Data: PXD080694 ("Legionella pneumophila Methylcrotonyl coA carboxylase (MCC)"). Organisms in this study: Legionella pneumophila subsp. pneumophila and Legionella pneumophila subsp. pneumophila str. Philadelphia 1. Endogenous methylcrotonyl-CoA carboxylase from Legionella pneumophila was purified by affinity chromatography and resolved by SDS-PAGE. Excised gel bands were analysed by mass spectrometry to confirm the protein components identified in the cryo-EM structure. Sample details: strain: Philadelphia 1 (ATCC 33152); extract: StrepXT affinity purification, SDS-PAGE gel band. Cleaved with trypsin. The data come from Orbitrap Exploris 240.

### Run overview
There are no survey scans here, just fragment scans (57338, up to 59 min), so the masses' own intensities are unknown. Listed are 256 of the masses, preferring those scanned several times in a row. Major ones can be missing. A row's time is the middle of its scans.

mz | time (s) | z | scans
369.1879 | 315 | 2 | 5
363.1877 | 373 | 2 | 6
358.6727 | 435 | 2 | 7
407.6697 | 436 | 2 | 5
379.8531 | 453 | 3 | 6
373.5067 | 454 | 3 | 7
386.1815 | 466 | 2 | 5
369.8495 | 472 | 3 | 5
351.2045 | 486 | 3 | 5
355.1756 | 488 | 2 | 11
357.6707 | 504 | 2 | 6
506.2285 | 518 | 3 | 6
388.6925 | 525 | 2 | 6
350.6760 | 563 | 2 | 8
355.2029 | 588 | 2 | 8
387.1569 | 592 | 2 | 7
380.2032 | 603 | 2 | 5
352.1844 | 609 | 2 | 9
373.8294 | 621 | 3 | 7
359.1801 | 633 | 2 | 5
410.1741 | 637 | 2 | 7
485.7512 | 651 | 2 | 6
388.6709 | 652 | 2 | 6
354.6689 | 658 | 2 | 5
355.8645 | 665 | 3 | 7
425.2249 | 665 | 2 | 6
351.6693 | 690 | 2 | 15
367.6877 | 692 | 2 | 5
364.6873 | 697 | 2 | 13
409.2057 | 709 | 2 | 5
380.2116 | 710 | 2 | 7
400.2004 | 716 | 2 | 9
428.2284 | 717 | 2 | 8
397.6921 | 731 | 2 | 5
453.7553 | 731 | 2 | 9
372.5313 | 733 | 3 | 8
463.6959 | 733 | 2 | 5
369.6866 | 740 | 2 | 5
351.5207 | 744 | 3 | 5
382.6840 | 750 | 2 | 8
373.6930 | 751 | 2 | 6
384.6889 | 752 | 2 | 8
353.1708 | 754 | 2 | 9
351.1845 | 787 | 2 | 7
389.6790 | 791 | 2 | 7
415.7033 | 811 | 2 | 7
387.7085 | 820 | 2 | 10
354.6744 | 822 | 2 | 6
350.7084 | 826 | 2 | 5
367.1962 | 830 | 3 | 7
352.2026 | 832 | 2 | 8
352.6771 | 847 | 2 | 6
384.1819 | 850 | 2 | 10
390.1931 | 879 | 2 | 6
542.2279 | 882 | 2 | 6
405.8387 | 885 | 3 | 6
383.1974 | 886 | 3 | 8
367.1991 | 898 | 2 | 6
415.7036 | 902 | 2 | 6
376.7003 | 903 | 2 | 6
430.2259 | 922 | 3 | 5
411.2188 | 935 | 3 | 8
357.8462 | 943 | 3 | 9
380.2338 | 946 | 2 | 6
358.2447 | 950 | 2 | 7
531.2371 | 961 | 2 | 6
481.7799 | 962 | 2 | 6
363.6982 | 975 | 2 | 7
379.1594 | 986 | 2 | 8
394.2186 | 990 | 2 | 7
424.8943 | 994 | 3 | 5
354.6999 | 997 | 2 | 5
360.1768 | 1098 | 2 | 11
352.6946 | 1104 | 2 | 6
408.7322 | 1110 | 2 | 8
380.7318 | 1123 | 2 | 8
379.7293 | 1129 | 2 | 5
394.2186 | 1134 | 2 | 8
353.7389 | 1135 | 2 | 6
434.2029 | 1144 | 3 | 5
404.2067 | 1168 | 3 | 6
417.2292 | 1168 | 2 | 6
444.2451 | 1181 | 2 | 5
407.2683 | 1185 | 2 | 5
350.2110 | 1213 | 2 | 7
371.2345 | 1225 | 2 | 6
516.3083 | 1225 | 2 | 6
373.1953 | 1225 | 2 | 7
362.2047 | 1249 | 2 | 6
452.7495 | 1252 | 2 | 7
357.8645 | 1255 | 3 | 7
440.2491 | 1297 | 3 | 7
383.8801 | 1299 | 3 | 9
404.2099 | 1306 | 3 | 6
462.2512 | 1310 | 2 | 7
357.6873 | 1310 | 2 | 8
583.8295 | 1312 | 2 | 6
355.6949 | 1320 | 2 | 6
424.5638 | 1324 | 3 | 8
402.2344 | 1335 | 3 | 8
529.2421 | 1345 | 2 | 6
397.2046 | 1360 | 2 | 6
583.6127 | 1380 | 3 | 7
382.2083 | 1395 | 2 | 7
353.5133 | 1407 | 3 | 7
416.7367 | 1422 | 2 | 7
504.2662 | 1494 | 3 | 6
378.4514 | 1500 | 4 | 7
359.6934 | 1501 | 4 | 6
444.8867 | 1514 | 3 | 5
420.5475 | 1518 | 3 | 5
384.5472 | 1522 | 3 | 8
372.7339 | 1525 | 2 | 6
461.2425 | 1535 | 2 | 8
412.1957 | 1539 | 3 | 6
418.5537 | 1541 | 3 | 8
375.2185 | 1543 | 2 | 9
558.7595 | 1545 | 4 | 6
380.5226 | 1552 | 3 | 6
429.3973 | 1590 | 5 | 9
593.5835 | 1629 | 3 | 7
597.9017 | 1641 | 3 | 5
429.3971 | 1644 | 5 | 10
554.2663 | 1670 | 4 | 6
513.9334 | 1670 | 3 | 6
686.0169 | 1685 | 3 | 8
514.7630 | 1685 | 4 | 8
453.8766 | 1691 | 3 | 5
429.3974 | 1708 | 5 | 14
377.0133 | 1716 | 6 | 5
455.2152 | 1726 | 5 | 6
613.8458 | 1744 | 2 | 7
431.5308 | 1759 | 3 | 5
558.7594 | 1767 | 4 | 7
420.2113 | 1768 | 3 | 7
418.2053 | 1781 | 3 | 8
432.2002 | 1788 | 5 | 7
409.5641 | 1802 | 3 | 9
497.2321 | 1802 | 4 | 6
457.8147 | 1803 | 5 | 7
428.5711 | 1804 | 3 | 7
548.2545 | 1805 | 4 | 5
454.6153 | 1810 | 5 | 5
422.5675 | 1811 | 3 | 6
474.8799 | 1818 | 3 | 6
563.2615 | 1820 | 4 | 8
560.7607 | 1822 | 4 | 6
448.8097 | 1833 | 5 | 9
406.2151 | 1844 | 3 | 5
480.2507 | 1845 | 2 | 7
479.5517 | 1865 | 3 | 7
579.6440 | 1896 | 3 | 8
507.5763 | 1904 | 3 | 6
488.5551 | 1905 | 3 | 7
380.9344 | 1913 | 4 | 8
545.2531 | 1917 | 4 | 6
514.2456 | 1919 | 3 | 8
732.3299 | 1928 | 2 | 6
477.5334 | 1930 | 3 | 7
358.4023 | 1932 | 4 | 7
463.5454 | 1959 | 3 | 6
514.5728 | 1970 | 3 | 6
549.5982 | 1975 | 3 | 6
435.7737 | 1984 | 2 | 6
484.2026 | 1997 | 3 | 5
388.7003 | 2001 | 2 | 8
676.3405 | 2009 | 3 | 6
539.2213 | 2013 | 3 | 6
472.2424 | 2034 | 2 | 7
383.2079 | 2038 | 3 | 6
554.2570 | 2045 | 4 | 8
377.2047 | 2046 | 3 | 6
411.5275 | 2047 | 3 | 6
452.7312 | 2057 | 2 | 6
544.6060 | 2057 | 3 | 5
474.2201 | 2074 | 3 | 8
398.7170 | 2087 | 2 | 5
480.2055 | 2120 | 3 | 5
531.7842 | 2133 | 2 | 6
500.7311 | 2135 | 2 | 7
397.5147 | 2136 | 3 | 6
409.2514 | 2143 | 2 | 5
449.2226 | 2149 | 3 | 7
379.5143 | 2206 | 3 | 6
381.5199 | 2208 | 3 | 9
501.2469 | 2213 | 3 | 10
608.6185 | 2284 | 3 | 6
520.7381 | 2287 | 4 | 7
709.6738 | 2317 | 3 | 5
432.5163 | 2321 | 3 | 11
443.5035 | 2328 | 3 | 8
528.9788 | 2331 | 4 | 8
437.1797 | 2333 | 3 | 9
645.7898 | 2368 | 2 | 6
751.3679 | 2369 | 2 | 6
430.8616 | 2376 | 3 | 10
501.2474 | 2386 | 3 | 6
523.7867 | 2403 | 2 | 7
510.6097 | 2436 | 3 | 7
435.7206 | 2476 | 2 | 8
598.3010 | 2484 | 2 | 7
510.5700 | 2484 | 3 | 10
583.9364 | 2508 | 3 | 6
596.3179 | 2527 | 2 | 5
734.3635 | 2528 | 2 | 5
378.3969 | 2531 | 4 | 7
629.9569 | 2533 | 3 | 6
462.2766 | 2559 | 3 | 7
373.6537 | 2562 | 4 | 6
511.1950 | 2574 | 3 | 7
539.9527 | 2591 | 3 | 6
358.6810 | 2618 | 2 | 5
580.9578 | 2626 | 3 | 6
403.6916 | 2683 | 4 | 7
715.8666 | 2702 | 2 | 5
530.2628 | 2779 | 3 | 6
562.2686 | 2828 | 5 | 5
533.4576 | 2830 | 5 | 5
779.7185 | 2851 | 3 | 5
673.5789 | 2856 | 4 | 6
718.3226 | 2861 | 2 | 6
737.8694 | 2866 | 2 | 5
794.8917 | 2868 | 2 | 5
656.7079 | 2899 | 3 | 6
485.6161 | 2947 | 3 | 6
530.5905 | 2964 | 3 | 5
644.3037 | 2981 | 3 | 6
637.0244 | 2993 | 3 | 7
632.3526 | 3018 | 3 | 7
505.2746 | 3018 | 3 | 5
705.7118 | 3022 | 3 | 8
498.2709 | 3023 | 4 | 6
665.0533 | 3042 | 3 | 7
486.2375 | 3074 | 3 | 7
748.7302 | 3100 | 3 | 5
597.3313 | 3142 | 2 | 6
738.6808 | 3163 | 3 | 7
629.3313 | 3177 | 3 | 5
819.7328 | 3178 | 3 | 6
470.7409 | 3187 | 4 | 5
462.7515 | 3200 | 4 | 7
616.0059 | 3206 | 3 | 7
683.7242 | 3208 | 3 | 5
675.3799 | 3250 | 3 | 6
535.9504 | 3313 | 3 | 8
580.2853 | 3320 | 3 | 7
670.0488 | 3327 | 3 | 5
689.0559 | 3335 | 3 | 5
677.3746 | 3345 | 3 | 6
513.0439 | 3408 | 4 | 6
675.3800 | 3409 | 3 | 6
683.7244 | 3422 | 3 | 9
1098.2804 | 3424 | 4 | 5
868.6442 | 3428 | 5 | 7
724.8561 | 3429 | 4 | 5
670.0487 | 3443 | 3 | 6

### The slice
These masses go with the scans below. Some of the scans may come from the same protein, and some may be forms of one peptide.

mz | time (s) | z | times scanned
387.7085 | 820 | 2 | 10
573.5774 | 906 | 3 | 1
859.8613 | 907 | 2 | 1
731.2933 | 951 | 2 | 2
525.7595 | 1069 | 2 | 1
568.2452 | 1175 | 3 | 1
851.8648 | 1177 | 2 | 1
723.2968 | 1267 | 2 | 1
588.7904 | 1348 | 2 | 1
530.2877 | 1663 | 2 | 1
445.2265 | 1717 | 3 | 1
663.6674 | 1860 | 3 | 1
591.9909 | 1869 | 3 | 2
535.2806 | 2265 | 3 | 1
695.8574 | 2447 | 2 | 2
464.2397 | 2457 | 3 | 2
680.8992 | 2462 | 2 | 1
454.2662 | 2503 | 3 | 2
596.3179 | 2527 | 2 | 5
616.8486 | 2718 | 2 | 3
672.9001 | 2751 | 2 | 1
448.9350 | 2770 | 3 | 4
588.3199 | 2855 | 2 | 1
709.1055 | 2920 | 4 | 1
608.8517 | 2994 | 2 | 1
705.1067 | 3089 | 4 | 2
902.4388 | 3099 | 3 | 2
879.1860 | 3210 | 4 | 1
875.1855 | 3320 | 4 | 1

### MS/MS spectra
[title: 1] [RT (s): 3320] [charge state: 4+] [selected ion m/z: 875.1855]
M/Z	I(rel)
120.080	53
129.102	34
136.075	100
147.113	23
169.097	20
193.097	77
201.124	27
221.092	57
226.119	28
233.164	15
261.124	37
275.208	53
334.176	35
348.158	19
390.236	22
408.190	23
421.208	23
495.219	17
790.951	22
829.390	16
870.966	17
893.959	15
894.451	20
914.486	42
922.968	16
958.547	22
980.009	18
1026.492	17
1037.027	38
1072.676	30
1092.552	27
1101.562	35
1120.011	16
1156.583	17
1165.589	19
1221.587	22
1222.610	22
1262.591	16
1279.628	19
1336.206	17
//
Ion assignments: {"Imm-F": 120.080, "y1-18": 129.102, "Imm-Y": 136.075, "y1": 147.113, "a2": 193.097, "IS internal": 201.124, "b2": 221.092, "PY internal": 261.124, "y2": 275.208, "b3": 334.176, "SPY internal": 348.158, "y3": 390.236, "PYF internal": 408.190, "b4": 421.208, "y13^2": 790.951, "y14^2": 870.966, "y15^2": 914.486, "y16^2": 980.009, "y17^2": 1037.027, "y9": 1072.676, "y18-17^2": 1092.552, "y19-17^2": 1156.583}
Candidate: GYISPYFINNQQNMSC(+57.02)ELEHPFILLVDKK (confidence 90%)

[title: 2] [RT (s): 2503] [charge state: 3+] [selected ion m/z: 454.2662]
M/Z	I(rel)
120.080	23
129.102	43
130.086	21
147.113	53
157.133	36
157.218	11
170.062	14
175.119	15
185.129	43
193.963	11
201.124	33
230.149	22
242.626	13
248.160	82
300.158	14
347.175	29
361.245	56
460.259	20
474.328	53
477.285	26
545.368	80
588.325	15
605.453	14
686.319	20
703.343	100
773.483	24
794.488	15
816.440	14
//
Ion assignments: {"y1-18": 129.102, "y1-17": 130.086, "y1": 147.113, "IA-28 internal": 157.133, "IA internal": 185.129, "y2-18": 230.149, "y2": 248.160, "DIA internal": 300.158, "b3": 347.175, "y3": 361.245, "b4": 460.259, "y4": 474.328, "y5": 545.368, "b5": 588.325, "b6-17": 686.319, "b6": 703.343, "y7": 773.483, "b7": 816.440}
Candidate: KAM(+15.99)LQDIAILTK (confidence 99%)

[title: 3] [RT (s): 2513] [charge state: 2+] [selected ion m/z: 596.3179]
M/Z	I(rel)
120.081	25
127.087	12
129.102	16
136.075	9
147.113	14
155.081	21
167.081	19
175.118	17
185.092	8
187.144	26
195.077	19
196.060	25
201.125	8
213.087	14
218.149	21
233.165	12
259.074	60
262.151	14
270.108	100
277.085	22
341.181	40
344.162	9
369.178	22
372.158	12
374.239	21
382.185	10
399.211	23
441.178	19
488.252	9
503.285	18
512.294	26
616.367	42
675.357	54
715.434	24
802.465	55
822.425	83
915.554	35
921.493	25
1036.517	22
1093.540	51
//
Ion assignments: {"y1-18": 129.102, "y1": 147.113, "y2-17": 201.125, "b2-64": 213.087, "y2": 218.149, "b2-18": 259.074, "b2": 277.085, "b3-18": 372.158, "y4": 374.239, "y5": 503.285, "y6": 616.367, "y7": 715.434, "y8": 802.465, "y9": 915.554}
Candidate: EM(+15.99)LSVLEGVAK (confidence 99%)

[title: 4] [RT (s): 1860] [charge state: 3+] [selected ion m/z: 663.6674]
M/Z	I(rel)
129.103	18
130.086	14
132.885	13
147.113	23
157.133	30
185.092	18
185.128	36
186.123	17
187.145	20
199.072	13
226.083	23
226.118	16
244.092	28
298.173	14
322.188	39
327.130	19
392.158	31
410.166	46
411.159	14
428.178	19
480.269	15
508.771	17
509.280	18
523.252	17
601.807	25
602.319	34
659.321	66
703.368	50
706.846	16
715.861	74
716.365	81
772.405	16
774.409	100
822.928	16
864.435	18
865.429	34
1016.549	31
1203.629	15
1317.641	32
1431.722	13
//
Ion assignments: {"b2-18": 226.083, "b2": 244.092, "b3-18": 327.130, "b4-18": 428.178, "y8^2": 480.269, "y9^2": 508.771, "y11^2": 601.807, "y5": 602.319, "y12^2": 659.321, "y6": 703.368, "y13-18^2": 706.846, "y13^2": 715.861, "y13^2 13C": 716.365, "y14^2": 772.405, "y7": 774.409, "y15^2": 822.928, "y16-18^2": 864.435, "y9": 1016.549, "y12": 1317.641}
Candidate: ENTTIIDGEGK(+57.02)ATEINAR (confidence 90%)

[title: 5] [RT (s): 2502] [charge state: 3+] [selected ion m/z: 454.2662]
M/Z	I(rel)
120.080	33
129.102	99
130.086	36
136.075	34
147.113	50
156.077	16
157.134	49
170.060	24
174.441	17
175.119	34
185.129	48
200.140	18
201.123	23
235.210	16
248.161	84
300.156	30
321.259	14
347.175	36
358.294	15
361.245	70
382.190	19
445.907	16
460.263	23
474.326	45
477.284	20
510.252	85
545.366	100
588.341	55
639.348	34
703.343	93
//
The same precursor as scan 2 and at about the same time. Recurring here: scan 2's b3, b4, b6, y1, y2, y3, y4 and y5.
Ion assignments: {"y1-18": 129.102, "y1-17": 130.086, "y1": 147.113, "IA-28 internal": 157.134, "IA internal": 185.129, "b2": 200.140, "y2": 248.161, "DIA internal": 300.156, "b3": 347.175, "y3": 361.245, "b4": 460.263, "y4": 474.326, "y5": 545.366, "b6-64": 639.348, "b6": 703.343}
Candidate: KAM(+15.99)LQDIAILTK (confidence 99%)

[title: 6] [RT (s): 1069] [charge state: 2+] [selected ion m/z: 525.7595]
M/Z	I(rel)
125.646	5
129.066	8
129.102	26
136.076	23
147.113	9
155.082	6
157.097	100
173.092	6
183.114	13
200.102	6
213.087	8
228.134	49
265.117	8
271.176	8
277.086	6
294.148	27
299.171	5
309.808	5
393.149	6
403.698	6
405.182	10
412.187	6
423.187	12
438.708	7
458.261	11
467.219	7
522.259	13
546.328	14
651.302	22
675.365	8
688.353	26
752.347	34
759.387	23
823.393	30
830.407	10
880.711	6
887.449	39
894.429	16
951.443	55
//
Ion assignments: {"GA internal": 129.066, "a2": 129.102, "y1": 147.113, "AT-18 internal": 155.082, "b2": 157.097, "AT internal": 173.092, "GAA internal": 200.102, "b3": 228.134, "a4": 271.176, "EM(+15.99) internal": 277.086, "y2": 294.148, "b4": 299.171, "y3-18": 405.182, "y3": 423.187, "y8-18^2": 438.708, "y4-64": 458.261, "y9-18^2": 467.219, "y4": 522.259, "y5": 651.302, "y6-64": 688.353, "y6": 752.347, "y7-64": 759.387, "y7": 823.393, "y9-64": 887.449, "y8": 894.429, "y9": 951.443}
Candidate: VGAATEVEM(+15.99)K (confidence 99%)

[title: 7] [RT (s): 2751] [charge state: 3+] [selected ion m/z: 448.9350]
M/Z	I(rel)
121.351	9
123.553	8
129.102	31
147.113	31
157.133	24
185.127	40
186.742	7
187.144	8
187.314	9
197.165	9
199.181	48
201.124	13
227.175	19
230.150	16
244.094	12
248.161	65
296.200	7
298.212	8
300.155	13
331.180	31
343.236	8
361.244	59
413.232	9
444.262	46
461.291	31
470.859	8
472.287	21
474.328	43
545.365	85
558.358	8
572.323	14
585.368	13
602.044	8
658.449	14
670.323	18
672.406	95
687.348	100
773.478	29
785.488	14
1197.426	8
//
Compared with scan 2, the neutral mass is about 15.99 Da lighter. Recurring here: that scan's y1, y2, y3, y4, y5 and y7. Moved by the same mass: that scan's b3 to 331.180, b4 to 444.262, b5 to 572.323, b6 to 687.348.
Ion assignments: {"y1-18": 129.102, "y1": 147.113, "IA-28 internal": 157.133, "IA internal": 185.127, "IL-28 internal": 199.181, "IL internal": 227.175, "y2-18": 230.150, "QD internal": 244.094, "y2": 248.161, "IAI internal": 298.212, "DIA internal": 300.155, "b3": 331.180, "y3-18": 343.236, "y3": 361.244, "b4": 444.262, "y4": 474.328, "y5": 545.365, "b5": 572.323, "y6": 658.449, "b6-17": 670.323, "b6": 687.348, "y7": 773.478}
Candidate: KAMLQDIAILTK (confidence 99%)

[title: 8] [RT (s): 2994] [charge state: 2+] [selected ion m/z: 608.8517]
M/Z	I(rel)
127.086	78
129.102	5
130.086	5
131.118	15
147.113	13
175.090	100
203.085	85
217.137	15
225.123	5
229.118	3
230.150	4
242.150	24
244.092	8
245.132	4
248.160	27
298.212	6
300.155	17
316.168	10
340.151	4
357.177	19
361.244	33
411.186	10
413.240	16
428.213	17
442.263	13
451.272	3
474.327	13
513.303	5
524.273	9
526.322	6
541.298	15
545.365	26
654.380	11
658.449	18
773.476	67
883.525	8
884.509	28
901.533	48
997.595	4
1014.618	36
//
Compared with scan 7, the neutral mass is about 128.09 Da lighter. Recurring here: that scan's y1, y2, y3, y4, y5, y6 and y7. Shifted by that mass: scan 7's b3 to 203.085 (b2 here), b4 to 316.168 (b3 here).
Ion assignments: {"y1-18": 129.102, "y1-17": 130.086, "y1": 147.113, "a2": 175.090, "b2": 203.085, "ML-28 internal": 217.137, "DI internal": 229.118, "y2-18": 230.150, "LQ internal": 242.150, "QD internal": 244.092, "ML internal": 245.132, "y2": 248.160, "IAI internal": 298.212, "DIA internal": 300.155, "b3": 316.168, "LQD internal": 357.177, "y3": 361.244, "DIAI internal": 413.240, "QDIA internal": 428.213, "y8-18^2": 442.263, "y8^2": 451.272, "y4": 474.327, "y5": 545.365, "y6": 658.449, "y7": 773.476, "y8-18": 883.525, "y8-17": 884.509, "y8": 901.533, "y9-17": 997.595, "y9": 1014.618}
Candidate: AMLQDIAILTK (confidence 99%)

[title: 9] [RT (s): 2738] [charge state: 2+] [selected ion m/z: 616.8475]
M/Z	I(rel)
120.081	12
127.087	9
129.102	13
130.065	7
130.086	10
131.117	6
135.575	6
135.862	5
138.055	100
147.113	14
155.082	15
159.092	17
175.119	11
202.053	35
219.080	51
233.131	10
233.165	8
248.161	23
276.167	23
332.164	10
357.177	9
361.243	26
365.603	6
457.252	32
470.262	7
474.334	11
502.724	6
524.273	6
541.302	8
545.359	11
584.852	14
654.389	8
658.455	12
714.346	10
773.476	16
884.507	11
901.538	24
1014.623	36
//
Against scan 8, this peptide measures about 15.99 Da heavier. The peaks in common include that scan's y2, y3, y4, y5, y6, y7, y8 and y9. Shifted by that mass: scan 8's b2 to 219.080, b3 to 332.164.
Ion assignments: {"y1-18": 129.102, "y1-17": 130.086, "y1": 147.113, "b2-64": 155.082, "b2": 219.080, "y2": 248.161, "b3": 332.164, "LQD internal": 357.177, "y3": 361.243, "LQDI internal": 470.262, "y4": 474.334, "y5": 545.359, "prec-64^2": 584.852, "y6": 658.455, "y7": 773.476, "y8-17": 884.507, "y8": 901.538, "y9": 1014.623}
Candidate: AM(+15.99)LQDIAILTK (confidence 99%)

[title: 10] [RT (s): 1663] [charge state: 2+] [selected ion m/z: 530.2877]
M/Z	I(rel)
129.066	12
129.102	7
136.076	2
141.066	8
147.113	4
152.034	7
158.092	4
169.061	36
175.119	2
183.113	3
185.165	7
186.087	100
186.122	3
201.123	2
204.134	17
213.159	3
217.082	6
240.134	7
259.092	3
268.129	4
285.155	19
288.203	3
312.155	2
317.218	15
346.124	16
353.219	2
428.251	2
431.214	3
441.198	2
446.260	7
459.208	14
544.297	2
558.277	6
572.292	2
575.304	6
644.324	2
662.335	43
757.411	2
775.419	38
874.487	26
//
Ion assignments: {"y1-18": 129.102, "y1": 147.113, "a2": 158.092, "b2-17": 169.061, "IS-18 internal": 183.113, "VI-28 internal": 185.165, "b2": 186.087, "y2-18": 186.122, "IS internal": 201.123, "y2": 204.134, "VI internal": 213.159, "SE internal": 217.082, "EE internal": 259.092, "b3-17": 268.129, "b3": 285.155, "y3": 317.218, "SEE internal": 346.124, "y4-18": 428.251, "y4": 446.260, "ISEE internal": 459.208, "y5-17": 558.277, "y5": 575.304, "y6-18": 644.324, "y6": 662.335, "y7-18": 757.411, "y7": 775.419, "y8": 874.487}
Candidate: GQVISEEIGK (confidence 99%)

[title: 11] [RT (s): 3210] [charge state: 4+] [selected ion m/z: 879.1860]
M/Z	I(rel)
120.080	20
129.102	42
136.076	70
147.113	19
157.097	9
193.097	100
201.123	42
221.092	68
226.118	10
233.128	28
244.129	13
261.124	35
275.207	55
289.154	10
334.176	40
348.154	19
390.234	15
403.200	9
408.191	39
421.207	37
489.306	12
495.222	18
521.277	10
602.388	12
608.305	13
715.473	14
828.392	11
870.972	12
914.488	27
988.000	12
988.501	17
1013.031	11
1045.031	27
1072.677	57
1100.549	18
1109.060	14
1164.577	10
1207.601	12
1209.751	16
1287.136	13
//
Compared with scan 1, the neutral mass is about 16.00 Da heavier. Recurring here: scan 1's b3, b4, y1, y2, y3, y9, y14^2 and y15^2. Shifted by that mass, divided by the ion's charge: that scan's y16^2 to 988.000, y17^2 to 1045.031.
Ion assignments: {"Imm-F": 120.080, "y1-18": 129.102, "Imm-Y": 136.076, "y1": 147.113, "a2": 193.097, "IS internal": 201.123, "b2": 221.092, "PY-28 internal": 233.128, "DK internal": 244.129, "PY internal": 261.124, "y2": 275.207, "b3": 334.176, "SPY internal": 348.154, "y3": 390.234, "b4-18": 403.200, "PYF internal": 408.191, "b4": 421.207, "y4": 489.306, "SPYF internal": 495.222, "PYFI internal": 521.277, "y5": 602.388, "y6": 715.473, "b7": 828.392, "y14^2": 870.972, "y15^2": 914.488, "y16^2": 988.000, "y16^2 13C": 988.501, "y17-64^2": 1013.031, "y17^2": 1045.031, "y9": 1072.677, "y18-17^2": 1100.549, "y18^2": 1109.060, "y19-17^2": 1164.577, "y10": 1209.751, "y21^2": 1287.136}
Candidate: GYISPYFINNQQNM(+15.99)SC(+57.02)ELEHPFILLVDKK (confidence 99%)

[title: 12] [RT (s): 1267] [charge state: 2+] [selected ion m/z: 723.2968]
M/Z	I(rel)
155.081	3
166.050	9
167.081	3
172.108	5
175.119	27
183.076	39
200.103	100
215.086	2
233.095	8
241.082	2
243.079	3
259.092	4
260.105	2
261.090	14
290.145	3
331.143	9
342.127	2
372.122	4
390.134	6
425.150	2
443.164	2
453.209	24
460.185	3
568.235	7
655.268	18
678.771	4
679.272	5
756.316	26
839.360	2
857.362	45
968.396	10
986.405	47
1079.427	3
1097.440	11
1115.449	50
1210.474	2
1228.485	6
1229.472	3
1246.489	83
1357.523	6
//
Ion assignments: {"a2": 172.108, "y1": 175.119, "b2-17": 183.076, "b2": 200.103, "ME-28 internal": 233.095, "EE-18 internal": 241.082, "ME-18 internal": 243.079, "EE internal": 259.092, "QM internal": 260.105, "ME internal": 261.090, "y2": 290.145, "b3": 331.143, "MEE-18 internal": 372.122, "MEE internal": 390.134, "b4-17": 443.164, "y3": 453.209, "b4": 460.185, "y4": 568.235, "y5": 655.268, "y11-18^2": 678.771, "y11-18^2 13C": 679.272, "y6": 756.316, "y7-18": 839.360, "y7": 857.362, "y8-18": 968.396, "y8": 986.405, "y9-18": 1097.440, "y9": 1115.449, "y10-18": 1228.485, "y10-17": 1229.472, "y10": 1246.489, "y11-17": 1357.523}
Candidate: AQMEETTSDYDR (confidence 99%)

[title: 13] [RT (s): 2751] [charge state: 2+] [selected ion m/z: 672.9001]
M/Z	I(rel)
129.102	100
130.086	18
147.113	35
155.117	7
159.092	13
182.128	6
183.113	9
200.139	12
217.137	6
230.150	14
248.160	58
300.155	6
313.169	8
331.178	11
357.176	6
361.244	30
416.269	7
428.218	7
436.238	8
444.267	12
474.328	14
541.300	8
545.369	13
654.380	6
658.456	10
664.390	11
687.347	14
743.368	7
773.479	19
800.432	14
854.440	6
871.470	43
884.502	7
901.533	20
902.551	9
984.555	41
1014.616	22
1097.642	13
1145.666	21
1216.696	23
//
The same neutral mass as scan 7, at another charge and at about the same time. Recurring here: scan 7's b6, y1, y2, y3, y4, y5, y6 and y7.
Ion assignments: {"y1-18": 129.102, "y1-17": 130.086, "y1": 147.113, "b2-18": 182.128, "b2-17": 183.113, "b2": 200.139, "y2-18": 230.150, "y2": 248.160, "DIA internal": 300.155, "b3-18": 313.169, "b3": 331.178, "LQD internal": 357.176, "y3": 361.244, "a4": 416.269, "b8^2": 436.238, "b4": 444.267, "y4": 474.328, "y5": 545.369, "y6": 658.456, "prec-17^2": 664.390, "b6": 687.347, "y7": 773.479, "b7": 800.432, "b8-17": 854.440, "b8": 871.470, "y8-17": 884.502, "y8": 901.533, "b9": 984.555, "y9": 1014.616, "b10": 1097.642, "y10": 1145.666, "y11": 1216.696}
Candidate: KAMLQDIAILTK (confidence 99%)

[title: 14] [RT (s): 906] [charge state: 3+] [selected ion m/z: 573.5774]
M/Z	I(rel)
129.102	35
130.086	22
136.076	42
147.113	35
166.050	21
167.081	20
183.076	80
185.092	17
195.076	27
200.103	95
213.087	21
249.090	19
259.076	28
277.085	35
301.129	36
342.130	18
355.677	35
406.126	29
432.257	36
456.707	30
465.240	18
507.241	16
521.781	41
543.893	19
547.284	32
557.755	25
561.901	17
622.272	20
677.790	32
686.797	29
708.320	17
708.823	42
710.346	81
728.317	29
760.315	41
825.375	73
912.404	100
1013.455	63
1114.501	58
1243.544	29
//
Ion assignments: {"y1-18": 129.102, "y1-17": 130.086, "Imm-Y": 136.076, "y1": 147.113, "b2-17": 183.076, "b2": 200.103, "M(+15.99)E-28 internal": 249.090, "M(+15.99)E-18 internal": 259.076, "M(+15.99)E internal": 277.085, "y5^2": 355.677, "M(+15.99)EE internal": 406.126, "y3": 432.257, "y7^2": 456.707, "y4": 547.284, "y9^2": 557.755, "y10^2": 622.272, "y11-18^2": 677.790, "y11^2": 686.797, "y5": 710.346, "y12-64^2": 728.317, "y12^2": 760.315, "y6": 825.375, "y7": 912.404, "y8": 1013.455, "y9": 1114.501, "y10": 1243.544}
Candidate: AQM(+15.99)EETTSDYDREK (confidence 99%)

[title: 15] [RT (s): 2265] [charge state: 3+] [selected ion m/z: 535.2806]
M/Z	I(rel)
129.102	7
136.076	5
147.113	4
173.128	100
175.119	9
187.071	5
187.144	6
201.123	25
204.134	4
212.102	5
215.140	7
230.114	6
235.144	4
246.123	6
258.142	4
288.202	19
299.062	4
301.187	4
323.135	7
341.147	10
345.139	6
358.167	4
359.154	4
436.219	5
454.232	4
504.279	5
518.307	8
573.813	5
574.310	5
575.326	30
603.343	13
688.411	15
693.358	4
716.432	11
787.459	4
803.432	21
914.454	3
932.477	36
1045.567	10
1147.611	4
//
Ion assignments: {"a2": 173.128, "y1": 175.119, "EG internal": 187.071, "TL-28 internal": 187.144, "b2": 201.123, "GAT-18 internal": 212.102, "TL internal": 215.140, "GAT internal": 230.114, "EGAT internal": 359.154, "y4": 518.307, "y10^2": 573.813, "y10^2 13C": 574.310, "y5": 575.326, "y6": 688.411, "y13-18^2": 693.358, "y7": 803.432, "y8": 932.477, "y9": 1045.567}
Candidate: SLEGATLEDLGSAK(+57.02)R (confidence 70%); alternatively something unlisted (confidence 30%)

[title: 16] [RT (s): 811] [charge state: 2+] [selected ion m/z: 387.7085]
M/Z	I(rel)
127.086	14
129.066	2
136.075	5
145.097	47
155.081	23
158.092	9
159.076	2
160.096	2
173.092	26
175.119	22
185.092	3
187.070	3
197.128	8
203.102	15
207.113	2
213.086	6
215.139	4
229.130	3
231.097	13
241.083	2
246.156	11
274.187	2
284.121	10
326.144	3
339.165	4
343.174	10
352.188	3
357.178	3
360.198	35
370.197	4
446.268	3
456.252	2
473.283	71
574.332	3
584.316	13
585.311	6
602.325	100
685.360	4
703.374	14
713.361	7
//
Ion assignments: {"a2": 145.097, "b2-18": 155.081, "y1-17": 158.092, "b2": 173.092, "y1": 175.119, "TE-28 internal": 203.102, "TE-18 internal": 213.086, "y2-17": 229.130, "TE internal": 231.097, "y2": 246.156, "b3-18": 284.121, "EIN-18 internal": 339.165, "y3-17": 343.174, "y6^2": 352.188, "EIN internal": 357.178, "y3": 360.198, "y4-17": 456.252, "y4": 473.283, "y5-18": 584.316, "y5": 602.325, "y6-18": 685.360, "y6": 703.374}
Candidate: ATEINAR (confidence 99%)

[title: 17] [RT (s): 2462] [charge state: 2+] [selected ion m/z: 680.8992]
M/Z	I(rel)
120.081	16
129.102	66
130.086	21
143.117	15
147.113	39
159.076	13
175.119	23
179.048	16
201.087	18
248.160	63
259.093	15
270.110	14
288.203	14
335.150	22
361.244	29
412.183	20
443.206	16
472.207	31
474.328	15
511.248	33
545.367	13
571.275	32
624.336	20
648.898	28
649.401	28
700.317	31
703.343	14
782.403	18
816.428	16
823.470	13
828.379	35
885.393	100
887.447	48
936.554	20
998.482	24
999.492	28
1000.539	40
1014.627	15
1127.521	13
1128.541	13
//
The same neutral mass as scan 2, in a different charge state. Recurring here: that scan's b6, b7, y1, y2, y3, y4 and y5.
Ion assignments: {"y1-18": 129.102, "y1-17": 130.086, "y1": 147.113, "y2": 248.160, "y3": 361.244, "y4": 474.328, "y5": 545.367, "prec-64^2": 648.898, "prec-64^2 13C": 649.401, "b6": 703.343, "b7": 816.428, "b8-64": 823.470, "b9-64": 936.554, "y9": 1014.627}
Candidate: KAM(+15.99)LQDIAILTK (confidence 99%)

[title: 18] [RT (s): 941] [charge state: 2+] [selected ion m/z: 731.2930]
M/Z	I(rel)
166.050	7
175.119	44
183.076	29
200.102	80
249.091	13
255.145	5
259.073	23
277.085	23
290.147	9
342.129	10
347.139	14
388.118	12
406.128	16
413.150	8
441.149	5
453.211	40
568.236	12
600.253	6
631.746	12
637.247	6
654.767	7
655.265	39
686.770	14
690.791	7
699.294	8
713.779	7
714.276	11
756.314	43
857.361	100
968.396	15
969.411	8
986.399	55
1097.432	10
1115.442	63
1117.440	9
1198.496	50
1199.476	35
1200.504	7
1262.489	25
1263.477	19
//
Relative to scan 12, the neutral mass is about 15.99 Da heavier. Shared peaks include scan 12's y2, y3, y4, y5, y6, y7, y8 and y9. Moved by the same mass: that scan's b3 to 347.139, y10 to 1262.489.
Ion assignments: {"y1": 175.119, "b2-17": 183.076, "b2": 200.102, "M(+15.99)E-28 internal": 249.091, "M(+15.99)E-18 internal": 259.073, "M(+15.99)E internal": 277.085, "y2": 290.147, "b3": 347.139, "M(+15.99)EE-18 internal": 388.118, "M(+15.99)EE internal": 406.128, "y3": 453.211, "y4": 568.236, "y10^2": 631.746, "y5-18": 637.247, "y5": 655.265, "y11-18^2": 686.770, "prec-64^2": 699.294, "y6": 756.314, "y7": 857.361, "y8-18": 968.396, "y8": 986.399, "y9-18": 1097.432, "y9": 1115.442, "y10": 1262.489}
Candidate: AQM(+15.99)EETTSDYDR (confidence 99%)

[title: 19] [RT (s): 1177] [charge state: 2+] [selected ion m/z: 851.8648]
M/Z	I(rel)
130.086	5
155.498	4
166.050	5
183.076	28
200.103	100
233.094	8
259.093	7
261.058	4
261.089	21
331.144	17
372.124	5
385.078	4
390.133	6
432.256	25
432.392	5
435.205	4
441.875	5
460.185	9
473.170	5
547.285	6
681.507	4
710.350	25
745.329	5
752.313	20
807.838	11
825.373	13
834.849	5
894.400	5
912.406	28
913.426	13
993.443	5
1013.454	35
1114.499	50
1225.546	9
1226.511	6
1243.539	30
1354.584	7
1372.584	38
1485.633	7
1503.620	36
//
Relative to scan 14, this peptide measures about 16.00 Da lighter. Recurring here: that scan's y3, y4, y5, y6, y7, y8, y9 and y10. Shifted by that mass, divided by the ion's charge: that scan's y12^2 to 752.313.
Ion assignments: {"y1-17": 130.086, "b2-17": 183.076, "b2": 200.103, "ME-28 internal": 233.094, "EE internal": 259.093, "ME internal": 261.089, "b3": 331.144, "MEE-18 internal": 372.124, "MEE internal": 390.133, "y3": 432.256, "b4": 460.185, "y4": 547.285, "y5": 710.350, "y12^2": 752.313, "y13-17^2": 807.838, "y6": 825.373, "y7-18": 894.400, "y7": 912.406, "y8": 1013.454, "y9": 1114.499, "y10-17": 1226.511, "y10": 1243.539, "y11-18": 1354.584, "y11": 1372.584, "y12": 1503.620}
Candidate: AQMEETTSDYDREK (confidence 99%)

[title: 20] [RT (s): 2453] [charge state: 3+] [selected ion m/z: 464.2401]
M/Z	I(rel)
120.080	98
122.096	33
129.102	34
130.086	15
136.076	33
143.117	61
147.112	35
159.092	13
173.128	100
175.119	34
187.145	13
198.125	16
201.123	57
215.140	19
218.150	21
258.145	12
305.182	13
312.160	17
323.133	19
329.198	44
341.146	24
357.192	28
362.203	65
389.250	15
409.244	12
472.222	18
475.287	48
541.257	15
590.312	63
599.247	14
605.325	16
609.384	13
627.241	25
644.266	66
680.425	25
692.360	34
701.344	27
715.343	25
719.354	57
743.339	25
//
Ion assignments: {"y1-18": 129.102, "y1-17": 130.086, "y1": 147.112, "a2": 173.128, "TL-28 internal": 187.145, "b2": 201.123, "TL internal": 215.140, "y2": 218.150, "LGS internal": 258.145, "y3": 305.182, "y4": 362.203, "y5": 475.287, "b6-18": 541.257, "y6": 590.312, "y7-18": 701.344, "y7": 719.354}
Candidate: SLEGATLEDLGSAK (confidence 99%)

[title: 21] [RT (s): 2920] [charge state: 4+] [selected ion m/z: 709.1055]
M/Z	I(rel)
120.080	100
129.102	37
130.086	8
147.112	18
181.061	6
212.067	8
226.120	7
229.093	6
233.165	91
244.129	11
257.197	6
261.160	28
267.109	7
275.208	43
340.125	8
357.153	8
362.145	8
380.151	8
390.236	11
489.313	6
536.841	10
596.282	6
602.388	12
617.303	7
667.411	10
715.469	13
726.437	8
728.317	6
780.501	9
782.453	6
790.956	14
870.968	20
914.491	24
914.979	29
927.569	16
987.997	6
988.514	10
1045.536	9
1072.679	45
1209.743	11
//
Against scan 11, this peptide measures about 680.32 Da lighter. Shared peaks include scan 11's y3, y5, y6, y9, y10, y14^2, y15^2 and y16^2.
Ion assignments: {"Imm-F": 120.080, "y1-18": 129.102, "y1-17": 130.086, "y1": 147.112, "NN internal": 229.093, "a2": 233.165, "DK internal": 244.129, "y2-18": 257.197, "b2": 261.160, "EH internal": 267.109, "y2": 275.208, "NNQ internal": 357.153, "y3": 390.236, "y9^2": 536.841, "y5": 602.388, "b5": 617.303, "y6": 715.469, "y12^2": 726.437, "y13-17^2": 782.453, "y13^2": 790.956, "y14^2": 870.968, "y15^2": 914.491, "y16^2": 987.997, "y9": 1072.679, "y10": 1209.743}
Candidate: FINNQQNM(+15.99)SC(+57.02)ELEHPFILLVDKK (confidence 99%)

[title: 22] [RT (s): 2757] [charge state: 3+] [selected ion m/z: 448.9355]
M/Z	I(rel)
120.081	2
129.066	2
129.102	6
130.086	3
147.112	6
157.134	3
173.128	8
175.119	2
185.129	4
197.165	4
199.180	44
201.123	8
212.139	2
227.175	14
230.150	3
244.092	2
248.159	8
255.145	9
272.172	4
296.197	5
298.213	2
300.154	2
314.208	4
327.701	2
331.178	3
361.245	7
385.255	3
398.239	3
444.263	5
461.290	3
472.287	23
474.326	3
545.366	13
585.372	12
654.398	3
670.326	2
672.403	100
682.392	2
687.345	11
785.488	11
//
The same neutral mass as scan 13, at another charge and at about the same time. Recurring here: scan 13's b3, b4, b6, y1, y2, y3, y4 and y5.
Ion assignments: {"y1-18": 129.102, "y1-17": 130.086, "y1": 147.112, "y2-18": 230.150, "y2": 248.159, "b3": 331.178, "y3": 361.245, "b4": 444.263, "y4": 474.326, "y5": 545.366, "b6-17": 670.326, "b6": 687.345}
Candidate: KAMLQDIAILTK (confidence 99%)

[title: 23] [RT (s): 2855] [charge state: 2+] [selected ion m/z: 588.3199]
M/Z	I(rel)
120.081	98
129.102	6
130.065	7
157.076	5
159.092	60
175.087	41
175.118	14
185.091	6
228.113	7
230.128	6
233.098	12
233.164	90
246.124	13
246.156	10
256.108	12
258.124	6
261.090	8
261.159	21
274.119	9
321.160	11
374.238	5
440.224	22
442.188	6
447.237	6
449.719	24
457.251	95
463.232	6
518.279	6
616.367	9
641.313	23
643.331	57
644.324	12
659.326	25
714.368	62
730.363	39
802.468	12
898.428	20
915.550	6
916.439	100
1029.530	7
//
Compared with scan 3, this peptide measures about 16.00 Da lighter. Recurring here: that scan's y4, y6, y8 and y9. Moved by the same mass: scan 3's b2 to 261.090.
Ion assignments: {"y1-18": 129.102, "a2": 233.098, "b2": 261.090, "y4": 374.238, "y6": 616.367, "y8": 802.468, "y9": 915.550, "b10": 1029.530}
Candidate: EMLSVLEGVAK (confidence 75%); alternatively something unlisted (confidence 25%)

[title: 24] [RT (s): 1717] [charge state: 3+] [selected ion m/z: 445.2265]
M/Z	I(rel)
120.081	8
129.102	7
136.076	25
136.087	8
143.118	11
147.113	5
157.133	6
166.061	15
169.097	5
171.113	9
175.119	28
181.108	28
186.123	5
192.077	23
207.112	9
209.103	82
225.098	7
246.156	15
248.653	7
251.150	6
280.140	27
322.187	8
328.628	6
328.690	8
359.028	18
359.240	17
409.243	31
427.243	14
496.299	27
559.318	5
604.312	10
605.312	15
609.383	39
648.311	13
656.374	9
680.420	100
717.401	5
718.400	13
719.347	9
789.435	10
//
Ion assignments: {"Imm-F": 120.081, "y1": 175.119, "y6": 648.311, "y7": 719.347}
Candidate: VC(+57.02)AVK(+57.02)APGFGDR (confidence 20%); alternatively (+57.02)-VC(+57.02)AVKAPGFGDR (confidence 15%); alternatively something unlisted (confidence 65%)
Same sequence; the site is what is uncertain.

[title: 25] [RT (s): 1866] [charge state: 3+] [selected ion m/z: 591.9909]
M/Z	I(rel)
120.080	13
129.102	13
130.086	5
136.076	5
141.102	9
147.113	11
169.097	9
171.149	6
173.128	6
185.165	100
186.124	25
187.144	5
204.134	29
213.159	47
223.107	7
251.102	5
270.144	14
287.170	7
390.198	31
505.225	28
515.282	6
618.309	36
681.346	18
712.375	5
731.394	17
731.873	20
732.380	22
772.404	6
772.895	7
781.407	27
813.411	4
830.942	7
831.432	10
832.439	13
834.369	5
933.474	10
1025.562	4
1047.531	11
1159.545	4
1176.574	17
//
Ion assignments: {"y1-18": 129.102, "y1-17": 130.086, "y1": 147.113, "a2": 185.165, "y2-18": 186.124, "y2": 204.134, "b2": 213.159, "TK(+57.02) internal": 287.170, "y4": 390.198, "y5": 505.225, "VTK(+57.02)E internal": 515.282, "y6": 618.309, "y12^2": 681.346, "y7": 731.394, "y13^2": 731.873, "y13^2 13C": 732.380, "y14-18^2": 772.404, "y14-17^2": 772.895, "y14^2": 781.407, "y15^2": 830.942, "y8": 832.439, "b9-18": 1025.562, "y10": 1047.531, "y11-17": 1159.545, "y11": 1176.574}
Candidate: IVVTK(+57.02)ENTTIIDGEGK (confidence 90%)

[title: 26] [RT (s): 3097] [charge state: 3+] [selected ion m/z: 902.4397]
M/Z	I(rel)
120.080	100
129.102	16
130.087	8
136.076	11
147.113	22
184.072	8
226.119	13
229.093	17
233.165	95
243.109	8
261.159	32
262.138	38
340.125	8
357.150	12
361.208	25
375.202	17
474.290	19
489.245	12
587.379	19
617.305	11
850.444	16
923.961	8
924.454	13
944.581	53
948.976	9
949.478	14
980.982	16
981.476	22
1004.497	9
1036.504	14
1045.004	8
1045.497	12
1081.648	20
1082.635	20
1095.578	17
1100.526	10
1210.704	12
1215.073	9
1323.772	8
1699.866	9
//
Against scan 21, the neutral mass is about 128.10 Da lighter. The peaks in common include scan 21's b2, b5 and y1. Moved by the same mass: scan 21's y3 to 262.138 (y2 here), y5 to 474.290 (y4 here), y6 to 587.379 (y5 here), y9 to 944.581 (y8 here), y10 to 1081.648 (y9 here).
Ion assignments: {"Imm-F": 120.080, "y1-18": 129.102, "y1-17": 130.087, "y1": 147.113, "NN internal": 229.093, "a2": 233.165, "NQ internal": 243.109, "b2": 261.159, "y2": 262.138, "NNQ internal": 357.150, "y3": 361.208, "b3": 375.202, "y4": 474.290, "b4": 489.245, "y5": 587.379, "b5": 617.305, "y14^2": 850.444, "y15^2": 923.961, "y8": 944.581, "y16-64^2": 948.976, "y16-64^2 13C": 949.478, "y16^2": 980.982, "y16^2 13C": 981.476, "y17-17^2": 1036.504, "y17^2": 1045.004, "y17^2 13C": 1045.497, "y9": 1081.648, "y18-17^2": 1100.526, "y10": 1210.704, "y11": 1323.772, "y14": 1699.866}
Candidate: FINNQQNM(+15.99)SC(+57.02)ELEHPFILLVDK (confidence 99%)

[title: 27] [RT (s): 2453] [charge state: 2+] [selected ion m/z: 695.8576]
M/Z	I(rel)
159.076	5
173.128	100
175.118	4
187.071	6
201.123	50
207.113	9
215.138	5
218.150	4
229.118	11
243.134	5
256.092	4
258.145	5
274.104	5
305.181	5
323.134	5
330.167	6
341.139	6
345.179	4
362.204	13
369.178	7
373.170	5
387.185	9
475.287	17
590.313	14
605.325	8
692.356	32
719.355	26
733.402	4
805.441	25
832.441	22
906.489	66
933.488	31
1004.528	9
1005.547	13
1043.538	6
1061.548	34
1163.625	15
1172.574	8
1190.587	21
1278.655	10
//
Same neutral mass as scan 20, in a different charge state and at about the same time. The peaks in common include that scan's b2, y2, y3, y4, y5, y6 and y7.
Ion assignments: {"SA internal": 159.076, "a2": 173.128, "EG internal": 187.071, "b2": 201.123, "TL internal": 215.138, "y2": 218.150, "LE internal": 243.134, "LGS internal": 258.145, "y3": 305.181, "b3": 330.167, "y4-17": 345.179, "y4": 362.204, "b4-18": 369.178, "DLGS internal": 373.170, "b4": 387.185, "y5": 475.287, "y6": 590.313, "y7": 719.355, "y8": 832.441, "y9": 933.488, "y10": 1004.528, "y11-18": 1043.538, "y11": 1061.548, "y12-18": 1172.574, "y12": 1190.587}
Candidate: SLEGATLEDLGSAK (confidence 99%)
Another precursor seems to contribute: IDTGVTLSSEITR, charge 2, m/z 696.37; its peaks: y1 175.118, b2 229.118, y5 605.325, y6 692.356, y7 805.441, y8 906.489, y11 1163.625, y12 1278.655

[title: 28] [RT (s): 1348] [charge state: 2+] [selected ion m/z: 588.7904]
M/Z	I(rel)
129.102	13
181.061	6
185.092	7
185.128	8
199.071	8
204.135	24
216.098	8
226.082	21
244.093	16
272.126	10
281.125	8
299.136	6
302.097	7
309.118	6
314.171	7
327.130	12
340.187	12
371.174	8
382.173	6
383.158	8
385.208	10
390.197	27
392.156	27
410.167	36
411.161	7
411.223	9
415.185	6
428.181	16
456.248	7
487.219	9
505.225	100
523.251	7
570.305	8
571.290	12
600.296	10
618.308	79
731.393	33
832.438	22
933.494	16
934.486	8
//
Against scan 25, the neutral mass is about 597.38 Da lighter. The peaks in common include scan 25's y2, y4, y5, y6, y7 and y8.
Ion assignments: {"y1-18": 129.102, "y2": 204.135, "a2": 216.098, "b2-18": 226.082, "b2": 244.093, "DGE internal": 302.097, "b3-18": 327.130, "y4": 390.197, "IDGE internal": 415.185, "b4-18": 428.181, "y5-18": 487.219, "y5": 505.225, "y6-18": 600.296, "y6": 618.308, "y7": 731.393, "y8": 832.438, "y9": 933.494}
Candidate: ENTTIIDGEGK (confidence 99%)

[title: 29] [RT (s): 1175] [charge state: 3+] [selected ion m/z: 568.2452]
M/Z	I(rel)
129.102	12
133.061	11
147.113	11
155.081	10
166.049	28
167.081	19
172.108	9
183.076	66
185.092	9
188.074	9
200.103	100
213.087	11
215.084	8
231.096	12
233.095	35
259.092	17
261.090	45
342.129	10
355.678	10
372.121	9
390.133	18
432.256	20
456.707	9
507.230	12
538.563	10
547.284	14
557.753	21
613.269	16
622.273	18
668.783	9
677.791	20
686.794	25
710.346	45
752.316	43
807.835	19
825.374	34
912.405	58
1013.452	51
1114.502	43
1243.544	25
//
Same neutral mass as scan 19, in a different charge state and at about the same time. Recurring here: that scan's y4, y5, y6, y7, y8, y9, y10 and y12^2.
Ion assignments: {"y1-18": 129.102, "y1": 147.113, "a2": 172.108, "b2-17": 183.076, "b2": 200.103, "ET-18 internal": 213.087, "ET internal": 231.096, "ME-28 internal": 233.095, "EE internal": 259.092, "ME internal": 261.090, "y5^2": 355.678, "MEE-18 internal": 372.121, "MEE internal": 390.133, "y3": 432.256, "y7^2": 456.707, "y8^2": 507.230, "y4": 547.284, "y9^2": 557.753, "y10-18^2": 613.269, "y10^2": 622.273, "y11-18^2": 677.791, "y11^2": 686.794, "y5": 710.346, "y12^2": 752.316, "y13-17^2": 807.835, "y6": 825.374, "y7": 912.405, "y8": 1013.452, "y9": 1114.502, "y10": 1243.544}
Candidate: AQMEETTSDYDREK (confidence 99%)

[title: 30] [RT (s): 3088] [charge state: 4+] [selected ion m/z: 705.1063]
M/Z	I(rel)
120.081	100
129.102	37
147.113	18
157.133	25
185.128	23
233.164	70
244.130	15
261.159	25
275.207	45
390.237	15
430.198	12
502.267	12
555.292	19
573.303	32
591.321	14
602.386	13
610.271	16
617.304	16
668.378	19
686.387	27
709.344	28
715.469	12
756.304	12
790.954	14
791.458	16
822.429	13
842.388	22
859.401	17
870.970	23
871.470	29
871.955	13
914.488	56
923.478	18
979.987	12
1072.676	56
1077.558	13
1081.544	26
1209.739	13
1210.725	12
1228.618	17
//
Compared with scan 21, the neutral mass is about 16.00 Da lighter. Shared peaks include scan 21's y3, y5, y6, y9, y10, y13^2, y14^2 and y15^2.
Ion assignments: {"Imm-F": 120.081, "y1-18": 129.102, "y1": 147.113, "a2": 233.164, "DK internal": 244.130, "b2": 261.159, "y2": 275.207, "y3": 390.237, "y5": 602.386, "b5": 617.304, "y6": 715.469, "y13^2": 790.954, "y13^2 13C": 791.458, "b7": 859.401, "y14^2": 870.970, "y14^2 13C": 871.470, "y15^2": 914.488, "y9": 1072.676, "y10": 1209.739}
Candidate: FINNQQNMSC(+57.02)ELEHPFILLVDKK (confidence 99%)

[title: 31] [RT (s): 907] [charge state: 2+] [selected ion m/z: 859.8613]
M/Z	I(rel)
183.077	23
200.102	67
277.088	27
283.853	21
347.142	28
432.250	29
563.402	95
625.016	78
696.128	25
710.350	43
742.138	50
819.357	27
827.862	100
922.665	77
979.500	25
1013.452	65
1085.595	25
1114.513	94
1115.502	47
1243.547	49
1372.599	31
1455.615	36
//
The same neutral mass as scan 14, in a different charge state and at about the same time. Recurring here: that scan's b2, y3, y5, y8, y9 and y10.
Ion assignments: {"b2-17": 183.077, "b2": 200.102, "M(+15.99)E internal": 277.088, "b3": 347.142, "y3": 432.250, "y5": 710.350, "prec-64^2": 827.862, "y8": 1013.452, "y9": 1114.513, "y10": 1243.547, "y11": 1372.599}
Candidate: AQM(+15.99)EETTSDYDREK (confidence 99%)

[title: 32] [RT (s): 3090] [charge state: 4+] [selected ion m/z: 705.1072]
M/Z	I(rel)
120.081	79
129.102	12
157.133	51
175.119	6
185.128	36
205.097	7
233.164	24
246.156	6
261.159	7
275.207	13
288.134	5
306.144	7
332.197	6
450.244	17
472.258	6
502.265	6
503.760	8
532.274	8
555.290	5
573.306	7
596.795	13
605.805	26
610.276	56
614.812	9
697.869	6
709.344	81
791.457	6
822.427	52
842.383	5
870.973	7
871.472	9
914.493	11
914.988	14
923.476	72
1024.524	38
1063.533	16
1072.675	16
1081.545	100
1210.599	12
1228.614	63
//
Same precursor as scan 30 and at about the same time. Recurring here: scan 30's b2, y2, y9, y14^2 and y15^2.
Ion assignments: {"Imm-F": 120.081, "y1-18": 129.102, "a2": 233.164, "b2": 261.159, "y2": 275.207, "b7-17": 842.383, "y14^2": 870.973, "y14^2 13C": 871.472, "y15^2": 914.493, "y15^2 13C": 914.988, "y9": 1072.675}
Candidate: FINNQQNMSC(+57.02)ELEHPFILLVDKK (confidence 60%); alternatively something unlisted (confidence 40%)

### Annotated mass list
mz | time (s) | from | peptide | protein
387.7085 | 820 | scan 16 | ATEINAR | groEL
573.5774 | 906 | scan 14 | AQM(+15.99)EETTSDYDREK | groEL
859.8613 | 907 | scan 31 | AQM(+15.99)EETTSDYDREK | groEL
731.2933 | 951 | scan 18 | AQM(+15.99)EETTSDYDR | groEL
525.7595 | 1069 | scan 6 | VGAATEVEM(+15.99)K | groEL
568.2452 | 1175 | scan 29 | AQMEETTSDYDREK | groEL
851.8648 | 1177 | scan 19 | AQMEETTSDYDREK | groEL
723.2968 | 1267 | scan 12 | AQMEETTSDYDR | groEL
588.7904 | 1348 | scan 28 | ENTTIIDGEGK | groEL
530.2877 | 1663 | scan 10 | GQVISEEIGK | groEL
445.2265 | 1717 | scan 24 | VC(+57.02)AVK(+57.02)APGFGDR (only a guess) | groEL, if the peptide is right
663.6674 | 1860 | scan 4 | ENTTIIDGEGK(+57.02)ATEINAR | groEL
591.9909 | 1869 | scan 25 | IVVTK(+57.02)ENTTIIDGEGK | groEL
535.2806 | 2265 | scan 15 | SLEGATLEDLGSAK(+57.02)R (uncertain) | groEL, if the peptide is right
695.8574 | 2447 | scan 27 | SLEGATLEDLGSAK | groEL
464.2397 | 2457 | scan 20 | SLEGATLEDLGSAK | groEL
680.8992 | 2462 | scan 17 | KAM(+15.99)LQDIAILTK | groEL
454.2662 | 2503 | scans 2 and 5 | KAM(+15.99)LQDIAILTK | groEL
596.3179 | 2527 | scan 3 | EM(+15.99)LSVLEGVAK | groEL
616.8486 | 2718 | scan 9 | AM(+15.99)LQDIAILTK | groEL
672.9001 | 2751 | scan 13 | KAMLQDIAILTK | groEL
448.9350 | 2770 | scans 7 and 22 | KAMLQDIAILTK | groEL
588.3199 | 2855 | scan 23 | EMLSVLEGVAK (uncertain) | groEL, if the peptide is right
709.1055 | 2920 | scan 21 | FINNQQNM(+15.99)SC(+57.02)ELEHPFILLVDKK | groEL
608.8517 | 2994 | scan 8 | AMLQDIAILTK | groEL
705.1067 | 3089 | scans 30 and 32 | FINNQQNMSC(+57.02)ELEHPFILLVDKK | groEL
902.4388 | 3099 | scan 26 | FINNQQNM(+15.99)SC(+57.02)ELEHPFILLVDK | groEL
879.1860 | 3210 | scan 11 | GYISPYFINNQQNM(+15.99)SC(+57.02)ELEHPFILLVDKK | groEL
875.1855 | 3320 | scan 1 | GYISPYFINNQQNMSC(+57.02)ELEHPFILLVDKK | groEL

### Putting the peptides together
- Scans 1, 2, 3, 4, 5, 6, 7, 8, 9, 10, 11, 12, 13, 14, 16, 17, 18, 19, 20, 21, 22, 25, 26, 27, 28, 29, 30 and 31: 15 peptides of Chaperonin GroEL (groEL, Q5ZXP3). These scans cover residues 197-225, 231-241, 285-320, 322-344, 350-363 and 380-389 of its 548 residues. Scans 15, 23, 24 and 32 may belong here too.